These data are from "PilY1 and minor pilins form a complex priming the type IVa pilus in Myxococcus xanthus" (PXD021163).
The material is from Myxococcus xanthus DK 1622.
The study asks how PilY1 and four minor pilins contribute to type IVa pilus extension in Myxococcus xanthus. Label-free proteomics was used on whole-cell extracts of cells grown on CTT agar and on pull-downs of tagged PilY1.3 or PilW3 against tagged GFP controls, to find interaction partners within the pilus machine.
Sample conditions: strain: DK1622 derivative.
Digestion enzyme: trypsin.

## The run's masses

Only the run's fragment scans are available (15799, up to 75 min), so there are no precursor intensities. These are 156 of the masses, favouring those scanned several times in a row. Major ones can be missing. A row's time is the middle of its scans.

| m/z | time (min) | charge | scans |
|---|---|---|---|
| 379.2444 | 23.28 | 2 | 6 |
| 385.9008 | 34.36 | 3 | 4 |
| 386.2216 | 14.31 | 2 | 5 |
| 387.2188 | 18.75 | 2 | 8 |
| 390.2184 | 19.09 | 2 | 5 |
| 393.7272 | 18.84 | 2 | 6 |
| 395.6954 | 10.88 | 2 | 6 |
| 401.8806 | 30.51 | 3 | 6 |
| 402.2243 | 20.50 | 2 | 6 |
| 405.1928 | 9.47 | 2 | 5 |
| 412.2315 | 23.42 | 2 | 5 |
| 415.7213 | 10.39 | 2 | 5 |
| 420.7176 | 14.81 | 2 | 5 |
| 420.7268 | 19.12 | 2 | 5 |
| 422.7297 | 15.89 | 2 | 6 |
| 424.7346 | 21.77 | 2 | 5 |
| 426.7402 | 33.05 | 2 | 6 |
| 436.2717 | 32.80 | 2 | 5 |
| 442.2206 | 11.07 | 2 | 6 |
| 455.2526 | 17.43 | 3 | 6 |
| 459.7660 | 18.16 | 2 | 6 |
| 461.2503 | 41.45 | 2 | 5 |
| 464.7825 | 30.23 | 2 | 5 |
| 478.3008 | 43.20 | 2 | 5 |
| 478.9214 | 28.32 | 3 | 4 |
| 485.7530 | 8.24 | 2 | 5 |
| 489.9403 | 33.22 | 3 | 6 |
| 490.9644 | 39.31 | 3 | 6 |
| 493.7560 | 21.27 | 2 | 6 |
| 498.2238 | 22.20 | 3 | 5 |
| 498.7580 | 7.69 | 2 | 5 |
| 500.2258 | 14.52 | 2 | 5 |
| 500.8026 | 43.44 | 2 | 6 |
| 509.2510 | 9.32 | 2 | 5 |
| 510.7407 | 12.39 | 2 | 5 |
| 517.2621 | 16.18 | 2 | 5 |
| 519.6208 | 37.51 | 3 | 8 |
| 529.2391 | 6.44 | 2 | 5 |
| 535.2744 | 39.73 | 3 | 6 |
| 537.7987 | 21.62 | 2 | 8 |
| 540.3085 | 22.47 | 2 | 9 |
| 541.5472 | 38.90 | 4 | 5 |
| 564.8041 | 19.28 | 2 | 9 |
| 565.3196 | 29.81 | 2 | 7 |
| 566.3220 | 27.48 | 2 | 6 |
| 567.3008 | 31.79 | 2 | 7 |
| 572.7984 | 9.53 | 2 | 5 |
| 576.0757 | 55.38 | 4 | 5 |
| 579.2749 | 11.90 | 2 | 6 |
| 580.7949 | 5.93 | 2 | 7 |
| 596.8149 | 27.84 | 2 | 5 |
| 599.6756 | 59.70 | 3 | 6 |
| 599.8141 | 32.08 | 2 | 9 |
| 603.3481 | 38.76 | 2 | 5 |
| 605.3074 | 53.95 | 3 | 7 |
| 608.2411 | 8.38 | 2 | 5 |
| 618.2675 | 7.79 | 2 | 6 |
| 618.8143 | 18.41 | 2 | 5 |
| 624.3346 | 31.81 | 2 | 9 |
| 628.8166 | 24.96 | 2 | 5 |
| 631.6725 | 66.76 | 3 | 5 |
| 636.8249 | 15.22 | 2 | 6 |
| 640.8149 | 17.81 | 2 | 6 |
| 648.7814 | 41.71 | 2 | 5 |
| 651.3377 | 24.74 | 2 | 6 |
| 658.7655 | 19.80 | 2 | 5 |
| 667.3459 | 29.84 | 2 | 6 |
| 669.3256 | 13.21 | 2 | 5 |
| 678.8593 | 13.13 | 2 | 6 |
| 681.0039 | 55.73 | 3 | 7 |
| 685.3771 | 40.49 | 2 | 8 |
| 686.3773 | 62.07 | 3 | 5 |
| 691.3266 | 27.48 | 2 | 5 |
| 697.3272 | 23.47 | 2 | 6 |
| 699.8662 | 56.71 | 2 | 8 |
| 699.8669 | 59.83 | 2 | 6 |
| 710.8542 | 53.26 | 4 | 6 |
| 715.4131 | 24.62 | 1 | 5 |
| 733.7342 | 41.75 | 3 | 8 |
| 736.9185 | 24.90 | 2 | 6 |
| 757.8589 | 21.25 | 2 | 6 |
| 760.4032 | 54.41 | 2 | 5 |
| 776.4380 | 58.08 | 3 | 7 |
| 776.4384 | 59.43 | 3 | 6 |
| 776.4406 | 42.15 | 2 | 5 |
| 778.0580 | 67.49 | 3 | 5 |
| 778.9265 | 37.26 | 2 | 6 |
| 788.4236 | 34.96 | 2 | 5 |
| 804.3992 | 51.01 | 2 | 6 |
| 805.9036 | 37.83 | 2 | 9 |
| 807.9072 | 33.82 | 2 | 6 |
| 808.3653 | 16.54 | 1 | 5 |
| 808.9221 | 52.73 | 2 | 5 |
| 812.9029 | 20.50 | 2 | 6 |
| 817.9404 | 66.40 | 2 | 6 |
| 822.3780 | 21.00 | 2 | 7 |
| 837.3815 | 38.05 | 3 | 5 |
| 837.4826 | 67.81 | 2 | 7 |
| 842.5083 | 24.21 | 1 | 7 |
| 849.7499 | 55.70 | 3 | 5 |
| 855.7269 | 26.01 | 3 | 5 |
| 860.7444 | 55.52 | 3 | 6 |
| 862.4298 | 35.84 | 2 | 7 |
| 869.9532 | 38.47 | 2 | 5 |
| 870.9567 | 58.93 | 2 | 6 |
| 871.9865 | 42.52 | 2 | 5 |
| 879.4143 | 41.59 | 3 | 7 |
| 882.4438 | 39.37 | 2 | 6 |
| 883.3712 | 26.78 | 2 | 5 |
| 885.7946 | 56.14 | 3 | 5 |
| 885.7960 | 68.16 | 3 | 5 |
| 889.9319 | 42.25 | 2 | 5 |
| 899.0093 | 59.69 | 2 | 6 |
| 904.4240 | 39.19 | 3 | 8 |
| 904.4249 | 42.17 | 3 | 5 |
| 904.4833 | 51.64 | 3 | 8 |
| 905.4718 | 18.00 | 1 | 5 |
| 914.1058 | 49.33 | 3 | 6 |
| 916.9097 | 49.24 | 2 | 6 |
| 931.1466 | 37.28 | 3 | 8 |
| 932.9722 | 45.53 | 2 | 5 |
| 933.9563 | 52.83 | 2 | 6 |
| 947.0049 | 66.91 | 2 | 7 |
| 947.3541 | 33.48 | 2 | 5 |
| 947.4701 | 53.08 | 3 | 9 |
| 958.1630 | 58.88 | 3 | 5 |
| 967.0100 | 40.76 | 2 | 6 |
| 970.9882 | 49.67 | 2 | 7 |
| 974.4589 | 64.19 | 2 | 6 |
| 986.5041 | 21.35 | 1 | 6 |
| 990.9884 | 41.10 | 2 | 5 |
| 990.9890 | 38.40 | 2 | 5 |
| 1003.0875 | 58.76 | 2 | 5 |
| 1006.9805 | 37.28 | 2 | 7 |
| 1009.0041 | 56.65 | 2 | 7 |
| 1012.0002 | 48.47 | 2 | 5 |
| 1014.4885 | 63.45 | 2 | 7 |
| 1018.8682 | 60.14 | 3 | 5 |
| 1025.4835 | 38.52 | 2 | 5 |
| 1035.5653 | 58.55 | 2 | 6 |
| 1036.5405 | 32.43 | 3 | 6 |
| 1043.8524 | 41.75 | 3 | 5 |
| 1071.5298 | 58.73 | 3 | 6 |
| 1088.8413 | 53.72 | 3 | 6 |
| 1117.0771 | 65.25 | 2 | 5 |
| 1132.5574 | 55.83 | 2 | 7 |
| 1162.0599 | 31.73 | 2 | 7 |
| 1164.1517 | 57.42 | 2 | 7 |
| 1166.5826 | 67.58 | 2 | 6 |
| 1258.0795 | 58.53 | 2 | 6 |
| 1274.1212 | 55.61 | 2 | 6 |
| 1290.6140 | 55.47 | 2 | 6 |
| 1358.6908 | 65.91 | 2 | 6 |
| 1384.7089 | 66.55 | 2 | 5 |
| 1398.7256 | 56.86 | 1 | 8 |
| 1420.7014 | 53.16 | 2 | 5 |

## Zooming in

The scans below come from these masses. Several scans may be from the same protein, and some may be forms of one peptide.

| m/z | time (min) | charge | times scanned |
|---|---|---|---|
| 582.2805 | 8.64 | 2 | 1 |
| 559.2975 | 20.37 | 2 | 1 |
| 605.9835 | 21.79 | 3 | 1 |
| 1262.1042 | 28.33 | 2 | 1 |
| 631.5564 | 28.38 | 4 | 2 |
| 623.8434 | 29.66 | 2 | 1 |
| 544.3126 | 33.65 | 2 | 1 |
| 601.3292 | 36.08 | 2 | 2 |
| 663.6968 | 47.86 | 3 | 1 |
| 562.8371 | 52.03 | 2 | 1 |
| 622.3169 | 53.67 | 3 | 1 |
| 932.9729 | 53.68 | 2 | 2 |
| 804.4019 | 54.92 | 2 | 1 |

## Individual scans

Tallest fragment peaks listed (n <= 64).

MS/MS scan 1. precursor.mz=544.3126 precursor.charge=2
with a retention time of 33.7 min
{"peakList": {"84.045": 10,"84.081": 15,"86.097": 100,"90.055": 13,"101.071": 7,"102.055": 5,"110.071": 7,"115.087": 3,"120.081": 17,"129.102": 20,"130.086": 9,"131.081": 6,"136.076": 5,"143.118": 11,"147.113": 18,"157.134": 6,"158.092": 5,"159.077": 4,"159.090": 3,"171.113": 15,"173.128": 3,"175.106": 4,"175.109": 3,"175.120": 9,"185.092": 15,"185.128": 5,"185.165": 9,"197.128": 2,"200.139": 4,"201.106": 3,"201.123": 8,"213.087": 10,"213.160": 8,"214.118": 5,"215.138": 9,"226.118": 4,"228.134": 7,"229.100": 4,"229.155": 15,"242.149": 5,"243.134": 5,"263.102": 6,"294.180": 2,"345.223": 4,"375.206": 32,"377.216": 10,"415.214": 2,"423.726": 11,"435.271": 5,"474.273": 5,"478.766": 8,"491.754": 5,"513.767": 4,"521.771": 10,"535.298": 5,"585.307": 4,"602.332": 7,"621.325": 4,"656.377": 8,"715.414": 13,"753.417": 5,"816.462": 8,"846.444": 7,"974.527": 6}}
Assignment: LGTTLQVPMK
Assignment confidence: confident
Protein: Chromosome segregation protein SMC (MXAN_5580, Q1D0V4)
Peak identities:
- 147.113: y1
- 375.206: y3
- 474.273: y4
- 602.332: y5
- 715.414: y6
- 816.462: y7
- 974.527: y9
- 171.113: b2
- 129.102: y1-H2O
- 130.086: y1-NH3
- 585.307: y5-NH3
- 478.766: y9-H2O^2+
- 143.118: a2
- 131.081: internal GT-CO
- 159.077: internal GT
- 197.128: internal VP
- 200.139: internal QV-CO
- 201.106: internal PM-CO
- 215.138: internal TL
- 228.134: internal QV
- 229.100: internal PM
- 242.149: internal LQ
- 84.045: Q-NH3 immonium
- 84.081: K-NH3 immonium
- 86.097: L/I immonium
- 101.071: Q immonium

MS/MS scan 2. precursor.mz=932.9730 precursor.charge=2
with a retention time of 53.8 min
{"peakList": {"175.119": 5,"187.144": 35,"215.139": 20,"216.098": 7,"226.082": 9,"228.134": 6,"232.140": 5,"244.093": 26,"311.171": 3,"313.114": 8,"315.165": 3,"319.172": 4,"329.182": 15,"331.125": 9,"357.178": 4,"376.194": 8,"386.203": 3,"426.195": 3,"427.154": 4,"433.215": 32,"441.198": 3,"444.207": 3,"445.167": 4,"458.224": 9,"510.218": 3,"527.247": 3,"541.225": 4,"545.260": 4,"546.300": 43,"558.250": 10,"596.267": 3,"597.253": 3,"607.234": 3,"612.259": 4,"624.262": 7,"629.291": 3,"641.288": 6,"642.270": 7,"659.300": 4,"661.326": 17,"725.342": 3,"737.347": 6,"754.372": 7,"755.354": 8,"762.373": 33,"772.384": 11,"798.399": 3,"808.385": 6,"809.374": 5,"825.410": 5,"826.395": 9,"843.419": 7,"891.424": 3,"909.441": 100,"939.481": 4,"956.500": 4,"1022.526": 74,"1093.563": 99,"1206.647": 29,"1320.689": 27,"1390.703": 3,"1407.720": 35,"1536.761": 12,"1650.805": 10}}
Assignment: TLNESNLAIFTDIGGSGR
Assignment confidence: confident
Protein: Uncharacterized protein (MXAN_6116, Q1CZC2)
Peak identities:
- 175.119: y1
- 232.140: y2
- 319.172: y3
- 376.194: y4
- 433.215: y5
- 546.300: y6
- 661.326: y7
- 762.373: y8
- 909.441: y9
- 1022.526: y10
- 1093.563: y11
- 1206.647: y12
- 1320.689: y13
- 1407.720: y14
- 1536.761: y15
- 1650.805: y16
- 215.139: b2
- 329.182: b3
- 458.224: b4
- 545.260: b5
- 659.300: b6
- 772.384: b7
- 843.419: b8
- 956.500: b9
- 891.424: y9-H2O
- 1390.703: y14-NH3
- 311.171: b3-H2O
- 441.198: b4-NH3
- 527.247: b5-H2O
- 641.288: b6-H2O
- 642.270: b6-NH3
- 754.372: b7-H2O
- 755.354: b7-NH3
- 825.410: b8-H2O
- 826.395: b8-NH3
- 939.481: b9-NH3
- 187.144: a2
- 216.098: internal NE-CO
- 226.082: internal NE-H2O
- 228.134: internal LN
- 244.093: internal NE
- 313.114: internal NES-H2O
- 315.165: internal SNL
- 331.125: internal NES
- 357.178: internal LNE
- 386.203: internal SNLA
- 444.207: internal LNES
- 445.167: internal NESN

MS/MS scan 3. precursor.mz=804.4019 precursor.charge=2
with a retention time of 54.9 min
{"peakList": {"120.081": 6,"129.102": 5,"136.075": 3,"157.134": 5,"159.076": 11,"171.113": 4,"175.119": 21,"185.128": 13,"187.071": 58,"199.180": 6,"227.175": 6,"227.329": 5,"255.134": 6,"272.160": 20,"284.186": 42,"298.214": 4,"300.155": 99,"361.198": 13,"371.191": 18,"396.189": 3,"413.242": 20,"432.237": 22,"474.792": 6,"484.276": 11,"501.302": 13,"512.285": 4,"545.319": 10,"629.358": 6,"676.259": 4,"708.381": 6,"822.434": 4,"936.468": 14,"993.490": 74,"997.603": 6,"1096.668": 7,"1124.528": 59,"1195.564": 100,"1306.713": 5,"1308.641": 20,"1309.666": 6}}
Assignment: DALIAMGNNYIAWR
Assignment confidence: confident
Protein: Uncharacterized protein (MXAN_6116, Q1CZC2)
Peak identities:
- 175.119: y1
- 361.198: y2
- 432.237: y3
- 545.319: y4
- 708.381: y5
- 936.468: y7
- 993.490: y8
- 1124.528: y9
- 1195.564: y10
- 1308.641: y11
- 187.071: b2
- 300.155: b3
- 413.242: b4
- 484.276: b5
- 159.076: a2
- 272.160: a3
- 157.134: internal AL-CO
- 185.128: internal AL
- 199.180: internal LI-CO
- 227.175: internal LI
- 298.214: internal ALI
- 136.075: Y immonium

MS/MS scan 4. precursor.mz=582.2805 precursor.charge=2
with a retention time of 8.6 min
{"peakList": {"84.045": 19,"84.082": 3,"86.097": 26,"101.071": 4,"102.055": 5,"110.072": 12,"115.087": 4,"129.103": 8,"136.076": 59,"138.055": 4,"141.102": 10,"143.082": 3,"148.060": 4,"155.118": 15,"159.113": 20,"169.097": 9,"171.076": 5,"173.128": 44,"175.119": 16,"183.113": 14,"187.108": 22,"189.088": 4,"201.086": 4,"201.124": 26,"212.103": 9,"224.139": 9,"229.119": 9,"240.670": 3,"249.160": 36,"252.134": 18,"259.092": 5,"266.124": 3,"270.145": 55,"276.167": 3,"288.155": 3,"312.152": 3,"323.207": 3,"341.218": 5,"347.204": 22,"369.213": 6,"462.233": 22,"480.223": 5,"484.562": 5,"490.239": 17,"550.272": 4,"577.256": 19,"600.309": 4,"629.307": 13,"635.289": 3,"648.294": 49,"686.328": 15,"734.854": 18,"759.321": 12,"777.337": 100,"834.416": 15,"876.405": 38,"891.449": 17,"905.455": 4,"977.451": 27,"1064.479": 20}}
Assignment: VSTVEADDATR
Assignment confidence: confident
Protein: Chemotaxis protein CheY (MXAN_6033, Q1CZK5)
Peak identities:
- 175.119: y1
- 276.167: y2
- 347.204: y3
- 462.233: y4
- 577.256: y5
- 648.294: y6
- 777.337: y7
- 876.405: y8
- 977.451: y9
- 1064.479: y10
- 187.108: b2
- 288.155: b3
- 759.321: y7-H2O
- 480.223: y9-H2O^2+
- 169.097: b2-H2O
- 270.145: b3-H2O
- 369.213: b4-H2O
- 159.113: a2
- 171.076: internal ST-H2O
- 173.128: internal TV-CO
- 183.113: internal TV-H2O
- 189.088: internal ST
- 201.086: internal EA
- 201.124: internal TV
- 229.119: internal VE
- 84.045: E-H2O immonium
- 102.055: E immonium

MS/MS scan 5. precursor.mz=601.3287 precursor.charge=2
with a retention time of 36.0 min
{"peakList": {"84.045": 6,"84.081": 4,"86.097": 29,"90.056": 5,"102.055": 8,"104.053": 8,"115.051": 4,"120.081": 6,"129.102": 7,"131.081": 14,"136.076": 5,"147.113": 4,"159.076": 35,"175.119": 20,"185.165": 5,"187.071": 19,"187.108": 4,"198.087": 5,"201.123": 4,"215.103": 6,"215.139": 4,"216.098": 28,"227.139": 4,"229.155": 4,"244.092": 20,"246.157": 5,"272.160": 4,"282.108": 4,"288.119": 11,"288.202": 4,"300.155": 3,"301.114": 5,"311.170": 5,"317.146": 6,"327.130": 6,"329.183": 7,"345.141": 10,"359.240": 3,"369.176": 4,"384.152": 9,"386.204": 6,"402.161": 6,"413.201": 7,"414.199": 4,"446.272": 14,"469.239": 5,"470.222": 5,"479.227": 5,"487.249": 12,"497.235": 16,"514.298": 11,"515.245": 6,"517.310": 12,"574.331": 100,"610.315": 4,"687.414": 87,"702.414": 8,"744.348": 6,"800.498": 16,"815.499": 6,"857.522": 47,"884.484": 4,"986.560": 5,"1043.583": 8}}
Assignment: TGGEGLLGASLAR
Assignment confidence: confident
Protein: Uncharacterized protein (MXAN_6116, Q1CZC2)
Peak identities:
- 175.119: y1
- 246.157: y2
- 359.240: y3
- 446.272: y4
- 517.310: y5
- 574.331: y6
- 687.414: y7
- 800.498: y8
- 857.522: y9
- 986.560: y10
- 1043.583: y11
- 159.076: b2
- 216.098: b3
- 345.141: b4
- 402.161: b5
- 515.245: b6
- 198.087: b3-H2O
- 327.130: b4-H2O
- 384.152: b5-H2O
- 497.235: b6-H2O
- 610.315: b7-H2O
- 131.081: a2
- 317.146: a4
- 487.249: a6
- 115.051: internal GG
- 187.071: internal GE
- 201.123: internal SL
- 244.092: internal GGE
- 272.160: internal ASL
- 300.155: internal EGL
- 301.114: internal GGEG
- 329.183: internal LGAS
- 84.045: E-H2O immonium
- 86.097: L/I immonium
- 102.055: E immonium

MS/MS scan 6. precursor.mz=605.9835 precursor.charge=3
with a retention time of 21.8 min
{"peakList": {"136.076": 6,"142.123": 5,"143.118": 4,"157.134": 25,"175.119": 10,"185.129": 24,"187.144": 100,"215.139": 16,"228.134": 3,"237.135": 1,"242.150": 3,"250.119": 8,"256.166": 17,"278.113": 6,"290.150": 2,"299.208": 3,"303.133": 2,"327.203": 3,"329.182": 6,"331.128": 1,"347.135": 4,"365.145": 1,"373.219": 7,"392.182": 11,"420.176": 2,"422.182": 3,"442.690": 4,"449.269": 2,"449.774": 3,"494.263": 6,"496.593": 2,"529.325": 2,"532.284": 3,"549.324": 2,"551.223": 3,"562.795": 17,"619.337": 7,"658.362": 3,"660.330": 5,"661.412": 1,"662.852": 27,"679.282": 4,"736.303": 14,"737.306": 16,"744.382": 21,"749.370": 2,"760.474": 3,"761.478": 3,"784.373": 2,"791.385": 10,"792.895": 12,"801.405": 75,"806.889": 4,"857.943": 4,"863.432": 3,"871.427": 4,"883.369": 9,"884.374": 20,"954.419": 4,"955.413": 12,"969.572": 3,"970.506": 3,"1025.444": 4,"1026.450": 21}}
Assignment: TINYSIHVTEERPTR
Assignment confidence: confident
Protein: Cyclase/dehydrase (MXAN_4454, Q1D3Z8)
Peak identities:
- 175.119: y1
- 373.219: y3
- 529.325: y4
- 658.362: y5
- 494.263: y8^2+
- 562.795: y9^2+
- 619.337: y10^2+
- 662.852: y11^2+
- 744.382: y12^2+
- 496.593: y12^3+
- 801.405: y13^2+
- 857.943: y14^2+
- 215.139: b2
- 329.182: b3
- 871.427: y7-NH3
- 792.895: y13-NH3^2+
- 187.144: a2
- 228.134: internal IN
- 237.135: internal HV
- 250.119: internal NY-CO
- 278.113: internal NY
- 347.135: internal NYS-H2O
- 365.145: internal NYS
- 136.076: Y immonium
Further peaks fit a co-eluting peptide: AIAAFGQEC[+57.0215]SR (2+), giving b2 185.129, b3 256.166, b4 327.203, y3 422.182, y4 551.223, y5 679.282, y6 736.303, y7 883.369, y9 1025.444

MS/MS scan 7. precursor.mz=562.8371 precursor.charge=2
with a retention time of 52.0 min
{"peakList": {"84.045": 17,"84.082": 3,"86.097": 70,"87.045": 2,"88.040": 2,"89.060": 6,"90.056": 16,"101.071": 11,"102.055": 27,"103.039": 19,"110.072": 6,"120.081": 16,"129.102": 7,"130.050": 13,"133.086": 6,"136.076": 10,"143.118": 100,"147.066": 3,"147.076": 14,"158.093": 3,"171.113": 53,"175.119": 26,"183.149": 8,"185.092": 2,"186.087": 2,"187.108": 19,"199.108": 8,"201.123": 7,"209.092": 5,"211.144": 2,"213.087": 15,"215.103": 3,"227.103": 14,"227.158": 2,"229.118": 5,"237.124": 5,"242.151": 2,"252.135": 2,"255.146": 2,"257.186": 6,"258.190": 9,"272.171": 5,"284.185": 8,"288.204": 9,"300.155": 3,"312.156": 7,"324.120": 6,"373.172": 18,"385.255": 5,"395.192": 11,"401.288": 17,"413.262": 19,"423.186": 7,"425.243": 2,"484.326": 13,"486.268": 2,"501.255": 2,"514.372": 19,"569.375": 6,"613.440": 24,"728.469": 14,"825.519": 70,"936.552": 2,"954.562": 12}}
Assignment: GIEPDVLLLR
Assignment confidence: confident
Protein: Chromosome segregation protein SMC (MXAN_5580, Q1D0V4)
Peak identities:
- 175.119: y1
- 288.204: y2
- 401.288: y3
- 514.372: y4
- 613.440: y5
- 728.469: y6
- 825.519: y7
- 413.262: y7^2+
- 954.562: y8
- 171.113: b2
- 300.155: b3
- 158.093: y1-NH3
- 936.552: y8-H2O
- 143.118: a2
- 185.092: internal PD-CO
- 187.108: internal DV-CO
- 199.108: internal EP-CO
- 209.092: internal EP-H2O
- 213.087: internal PD
- 215.103: internal DV
- 227.103: internal EP
- 312.156: internal PDV
- 425.243: internal PDVL
- 84.045: E-H2O immonium
- 86.097: L/I immonium
- 88.040: D immonium
- 102.055: E immonium

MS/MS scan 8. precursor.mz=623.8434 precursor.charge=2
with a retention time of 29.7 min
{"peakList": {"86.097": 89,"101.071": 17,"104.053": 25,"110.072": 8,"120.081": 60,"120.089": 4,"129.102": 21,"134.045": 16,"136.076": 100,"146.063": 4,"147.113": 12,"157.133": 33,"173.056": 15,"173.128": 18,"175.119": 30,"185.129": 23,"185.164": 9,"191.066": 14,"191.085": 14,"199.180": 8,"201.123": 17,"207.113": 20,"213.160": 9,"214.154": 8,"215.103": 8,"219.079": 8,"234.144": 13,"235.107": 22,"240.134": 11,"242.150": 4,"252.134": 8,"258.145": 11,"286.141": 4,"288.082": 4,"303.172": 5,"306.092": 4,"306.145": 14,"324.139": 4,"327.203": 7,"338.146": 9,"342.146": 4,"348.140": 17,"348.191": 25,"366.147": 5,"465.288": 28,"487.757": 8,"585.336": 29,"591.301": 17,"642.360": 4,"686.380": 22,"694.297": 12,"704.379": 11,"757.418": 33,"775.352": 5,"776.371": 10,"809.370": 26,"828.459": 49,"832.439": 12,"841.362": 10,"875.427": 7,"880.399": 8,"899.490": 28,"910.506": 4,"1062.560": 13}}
Assignment: ALYAAATPAIER
Assignment confidence: confident
Protein: Chromosome segregation protein SMC (MXAN_5580, Q1D0V4)
Peak identities:
- 175.119: y1
- 585.336: y5
- 686.380: y6
- 757.418: y7
- 828.459: y8
- 899.490: y9
- 1062.560: y10
- 185.129: b2
- 348.191: b3
- 157.133: a2
- 207.113: internal YA-CO
- 235.107: internal YA
- 306.145: internal YAA
- 86.097: L/I immonium
- 136.076: Y immonium

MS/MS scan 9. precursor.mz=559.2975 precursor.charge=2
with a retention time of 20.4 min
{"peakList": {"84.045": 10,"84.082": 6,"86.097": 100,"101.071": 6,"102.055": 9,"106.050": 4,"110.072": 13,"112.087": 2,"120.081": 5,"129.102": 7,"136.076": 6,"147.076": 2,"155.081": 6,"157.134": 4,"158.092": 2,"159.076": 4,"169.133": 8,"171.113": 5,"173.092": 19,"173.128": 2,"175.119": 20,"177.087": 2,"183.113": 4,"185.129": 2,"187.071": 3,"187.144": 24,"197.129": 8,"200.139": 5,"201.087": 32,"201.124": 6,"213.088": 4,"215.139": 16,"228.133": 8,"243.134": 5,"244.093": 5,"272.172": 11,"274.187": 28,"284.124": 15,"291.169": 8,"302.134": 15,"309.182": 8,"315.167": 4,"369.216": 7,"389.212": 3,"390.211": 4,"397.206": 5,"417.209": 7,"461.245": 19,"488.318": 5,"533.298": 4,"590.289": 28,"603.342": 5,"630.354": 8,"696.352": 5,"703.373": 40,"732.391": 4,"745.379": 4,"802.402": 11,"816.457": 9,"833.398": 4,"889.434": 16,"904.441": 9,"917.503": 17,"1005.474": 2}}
Assignment: AETLLEAQSR
Assignment confidence: confident
Protein: Chromosome segregation protein SMC (MXAN_5580, Q1D0V4)
Peak identities:
- 175.119: y1
- 390.211: y3
- 461.245: y4
- 590.289: y5
- 703.373: y6
- 816.457: y7
- 917.503: y8
- 201.087: b2
- 302.134: b3
- 158.092: y1-NH3
- 284.124: b3-H2O
- 397.206: b4-H2O
- 173.092: a2
- 243.134: internal LE
- 84.045: E-H2O immonium
- 86.097: L/I immonium
- 101.071: Q immonium
- 102.055: E immonium
- 112.087: R-NH3 immonium
Further peaks fit a co-eluting peptide: LTGDEDLTVR (2+), giving b2 215.139, y2 274.187, y4 488.318, y5 603.342, y6 732.391, y8 904.441

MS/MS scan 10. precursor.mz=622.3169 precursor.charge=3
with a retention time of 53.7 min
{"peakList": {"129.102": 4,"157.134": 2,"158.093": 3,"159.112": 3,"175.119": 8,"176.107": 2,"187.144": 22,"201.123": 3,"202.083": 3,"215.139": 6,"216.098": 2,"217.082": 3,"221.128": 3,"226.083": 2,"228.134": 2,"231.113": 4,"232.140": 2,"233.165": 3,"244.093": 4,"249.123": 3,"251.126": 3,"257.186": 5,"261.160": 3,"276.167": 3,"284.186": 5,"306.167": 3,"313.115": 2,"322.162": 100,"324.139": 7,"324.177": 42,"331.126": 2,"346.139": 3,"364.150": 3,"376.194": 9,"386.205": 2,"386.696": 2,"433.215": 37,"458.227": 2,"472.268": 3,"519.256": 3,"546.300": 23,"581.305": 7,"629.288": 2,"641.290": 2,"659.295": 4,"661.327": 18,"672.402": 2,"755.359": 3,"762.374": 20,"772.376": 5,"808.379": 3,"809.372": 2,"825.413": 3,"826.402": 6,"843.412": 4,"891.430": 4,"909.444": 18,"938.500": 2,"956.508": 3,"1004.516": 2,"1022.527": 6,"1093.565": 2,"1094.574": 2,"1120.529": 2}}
Same neutral mass as scan 2, at another charge and at about the same time. Shared peaks include that scan's y4, y5, y6, y7, y8, y9, y10 and y11.
Assignment: TLNESNLAIFTDIGGSGR
Assignment confidence: confident
Protein: Uncharacterized protein (MXAN_6116, Q1CZC2)
Peak identities:
- 175.119: y1
- 232.140: y2
- 376.194: y4
- 433.215: y5
- 546.300: y6
- 661.327: y7
- 762.374: y8
- 909.444: y9
- 1022.527: y10
- 1093.565: y11
- 215.139: b2
- 458.227: b4
- 659.295: b6
- 772.376: b7
- 956.508: b9
- 158.093: y1-NH3
- 322.162: y7-H2O^2+
- 891.430: y9-H2O
- 1004.516: y10-H2O
- 641.290: b6-H2O
- 755.359: b7-NH3
- 825.413: b8-H2O
- 826.402: b8-NH3
- 938.500: b9-H2O
- 187.144: a2
- 202.083: internal SN
- 216.098: internal NE-CO
- 217.082: internal ES
- 221.128: internal FT-CO
- 226.083: internal NE-H2O
- 228.134: internal LN
- 231.113: internal FT-H2O
- 233.165: internal IF-CO
- 244.093: internal NE
- 249.123: internal FT
- 261.160: internal IF
- 313.115: internal NES-H2O
- 331.126: internal NES
- 346.139: internal FTD-H2O
- 364.150: internal FTD
- 386.205: internal SNLA
- 1094.574: y11 iso1

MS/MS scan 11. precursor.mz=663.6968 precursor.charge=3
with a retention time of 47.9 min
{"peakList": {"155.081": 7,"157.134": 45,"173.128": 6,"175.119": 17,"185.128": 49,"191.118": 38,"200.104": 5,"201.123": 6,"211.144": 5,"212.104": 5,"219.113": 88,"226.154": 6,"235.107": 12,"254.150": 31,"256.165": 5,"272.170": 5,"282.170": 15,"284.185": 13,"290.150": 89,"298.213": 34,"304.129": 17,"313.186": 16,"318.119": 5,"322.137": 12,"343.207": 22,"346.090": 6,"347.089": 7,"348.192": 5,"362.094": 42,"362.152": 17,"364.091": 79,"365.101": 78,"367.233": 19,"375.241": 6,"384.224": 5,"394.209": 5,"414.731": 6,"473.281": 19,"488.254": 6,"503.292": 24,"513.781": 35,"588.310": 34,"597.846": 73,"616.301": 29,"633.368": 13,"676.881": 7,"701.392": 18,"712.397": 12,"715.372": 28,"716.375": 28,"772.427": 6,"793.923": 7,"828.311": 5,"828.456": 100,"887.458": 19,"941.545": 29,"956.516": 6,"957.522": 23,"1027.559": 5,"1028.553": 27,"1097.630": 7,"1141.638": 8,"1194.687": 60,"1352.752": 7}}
Assignment: FAALYASAPGVLPLDKAER
Assignment confidence: confident
Protein: Uncharacterized protein (MXAN_6116, Q1CZC2)
Peak identities:
- 175.119: y1
- 503.292: y4
- 828.456: y7
- 414.731: y7^2+
- 941.545: y8
- 1097.630: y10
- 1194.687: y11
- 597.846: y11^2+
- 633.368: y12^2+
- 1352.752: y13
- 676.881: y13^2+
- 712.397: y14^2+
- 793.923: y15^2+
- 219.113: b2
- 290.150: b3
- 191.118: a2
- 254.150: internal PGV
- 256.165: internal AAL
- 304.129: internal YAS-H2O
- 322.137: internal YAS
- 348.192: internal ALY
- 367.233: internal PGVL

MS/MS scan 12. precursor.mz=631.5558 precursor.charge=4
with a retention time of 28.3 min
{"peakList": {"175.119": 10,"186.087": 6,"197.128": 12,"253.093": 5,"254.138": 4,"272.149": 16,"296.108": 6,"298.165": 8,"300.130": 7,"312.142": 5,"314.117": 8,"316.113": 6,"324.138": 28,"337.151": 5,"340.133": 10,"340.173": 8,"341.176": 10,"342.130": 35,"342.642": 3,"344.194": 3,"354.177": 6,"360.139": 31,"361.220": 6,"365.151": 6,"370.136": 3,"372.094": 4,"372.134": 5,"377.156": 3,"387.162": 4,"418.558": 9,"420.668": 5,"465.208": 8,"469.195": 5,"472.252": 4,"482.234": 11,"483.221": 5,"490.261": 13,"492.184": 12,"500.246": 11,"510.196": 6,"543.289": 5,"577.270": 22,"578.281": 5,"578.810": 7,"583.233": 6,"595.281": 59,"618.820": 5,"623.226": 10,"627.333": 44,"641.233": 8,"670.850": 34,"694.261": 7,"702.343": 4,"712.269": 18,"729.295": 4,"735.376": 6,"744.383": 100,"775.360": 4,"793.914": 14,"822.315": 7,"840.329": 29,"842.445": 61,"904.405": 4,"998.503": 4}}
Assignment: EQHDMAQPVFSPAVQRPDEVSR
Assignment confidence: confident
Protein: Uncharacterized protein (MXAN_6116, Q1CZC2)
Peak identities:
- 175.119: y1
- 361.220: y3
- 490.261: y4
- 702.343: y6
- 543.289: y9^2+
- 578.810: y10^2+
- 627.333: y11^2+
- 418.558: y11^3+
- 670.850: y12^2+
- 744.383: y13^2+
- 793.914: y14^2+
- 842.445: y15^2+
- 510.196: b4
- 641.233: b5
- 712.269: b6
- 840.329: b7
- 420.668: b7^2+
- 469.195: b8^2+
- 344.194: y3-NH3
- 472.252: y4-H2O
- 618.820: y11-NH3^2+
- 735.376: y13-H2O^2+
- 998.503: y18-H2O^2+
- 377.156: b3-H2O
- 492.184: b4-H2O
- 623.226: b5-H2O
- 694.261: b6-H2O
- 822.315: b7-H2O
- 197.128: internal PV
- 253.093: internal HD
- 342.130: internal PDE

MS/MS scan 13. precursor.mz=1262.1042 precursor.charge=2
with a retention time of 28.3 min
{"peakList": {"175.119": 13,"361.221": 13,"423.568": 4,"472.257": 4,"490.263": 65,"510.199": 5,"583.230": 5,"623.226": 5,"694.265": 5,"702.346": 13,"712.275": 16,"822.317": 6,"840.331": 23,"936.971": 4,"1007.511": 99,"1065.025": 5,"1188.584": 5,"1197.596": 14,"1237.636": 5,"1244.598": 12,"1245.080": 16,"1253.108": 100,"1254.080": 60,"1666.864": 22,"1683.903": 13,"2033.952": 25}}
Same neutral mass as scan 12, in a different charge state and at about the same time. The peaks in common include scan 12's b4, b6, b7, y1, y3, y4 and y6.
Assignment: EQHDMAQPVFSPAVQRPDEVSR
Assignment confidence: fairly confident
Protein: Uncharacterized protein (MXAN_6116, Q1CZC2)
Peak identities:
- 175.119: y1
- 361.221: y3
- 490.263: y4
- 702.346: y6
- 1683.903: y15
- 1007.511: y18^2+
- 1065.025: y19^2+
- 1197.596: y21^2+
- 510.199: b4
- 712.275: b6
- 840.331: b7
- 2033.952: b18
- 472.257: y4-H2O
- 1666.864: y15-NH3
- 1188.584: y21-H2O^2+
- 623.226: b5-H2O
- 694.265: b6-H2O
- 822.317: b7-H2O
- 1253.108: parent-H2O^2+

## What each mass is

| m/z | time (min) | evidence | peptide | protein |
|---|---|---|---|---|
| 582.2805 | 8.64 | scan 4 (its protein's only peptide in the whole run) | VSTVEADDATR | Chemotaxis protein CheY (Q1CZK5) (rests on one peptide) |
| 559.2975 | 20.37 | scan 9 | AETLLEAQSR | Chromosome segregation protein SMC (Q1D0V4) |
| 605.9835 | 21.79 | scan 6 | TINYSIHVTEERPTR | Cyclase/dehydrase (Q1D3Z8) |
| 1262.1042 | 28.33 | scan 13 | EQHDMAQPVFSPAVQRPDEVSR | Uncharacterized protein (Q1CZC2) |
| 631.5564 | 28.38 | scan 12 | EQHDMAQPVFSPAVQRPDEVSR | Uncharacterized protein (Q1CZC2) |
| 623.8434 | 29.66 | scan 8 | ALYAAATPAIER | Chromosome segregation protein SMC (Q1D0V4) |
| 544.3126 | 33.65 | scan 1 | LGTTLQVPMK | Chromosome segregation protein SMC (Q1D0V4) |
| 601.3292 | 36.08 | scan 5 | TGGEGLLGASLAR | Uncharacterized protein (Q1CZC2) |
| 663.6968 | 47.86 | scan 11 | FAALYASAPGVLPLDKAER | Uncharacterized protein (Q1CZC2) |
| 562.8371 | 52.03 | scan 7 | GIEPDVLLLR | Chromosome segregation protein SMC (Q1D0V4) |
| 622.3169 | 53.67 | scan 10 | TLNESNLAIFTDIGGSGR | Uncharacterized protein (Q1CZC2) |
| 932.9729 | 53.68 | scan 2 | TLNESNLAIFTDIGGSGR | Uncharacterized protein (Q1CZC2) |
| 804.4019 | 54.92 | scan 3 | DALIAMGNNYIAWR | Uncharacterized protein (Q1CZC2) |

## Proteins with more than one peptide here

- Scans 1, 7, 8 and 9: 4 peptides of Chromosome segregation protein SMC (MXAN_5580, Q1D0V4). These scans cover residues 63-72, 180-191 and 534-553 of its 596 residues.
- Scans 2, 3, 5, 10, 11, 12 and 13: 5 peptides of Uncharacterized protein (MXAN_6116, Q1CZC2). These scans cover residues 82-94, 170-188, 196-213 and 297-332 of its 419 residues.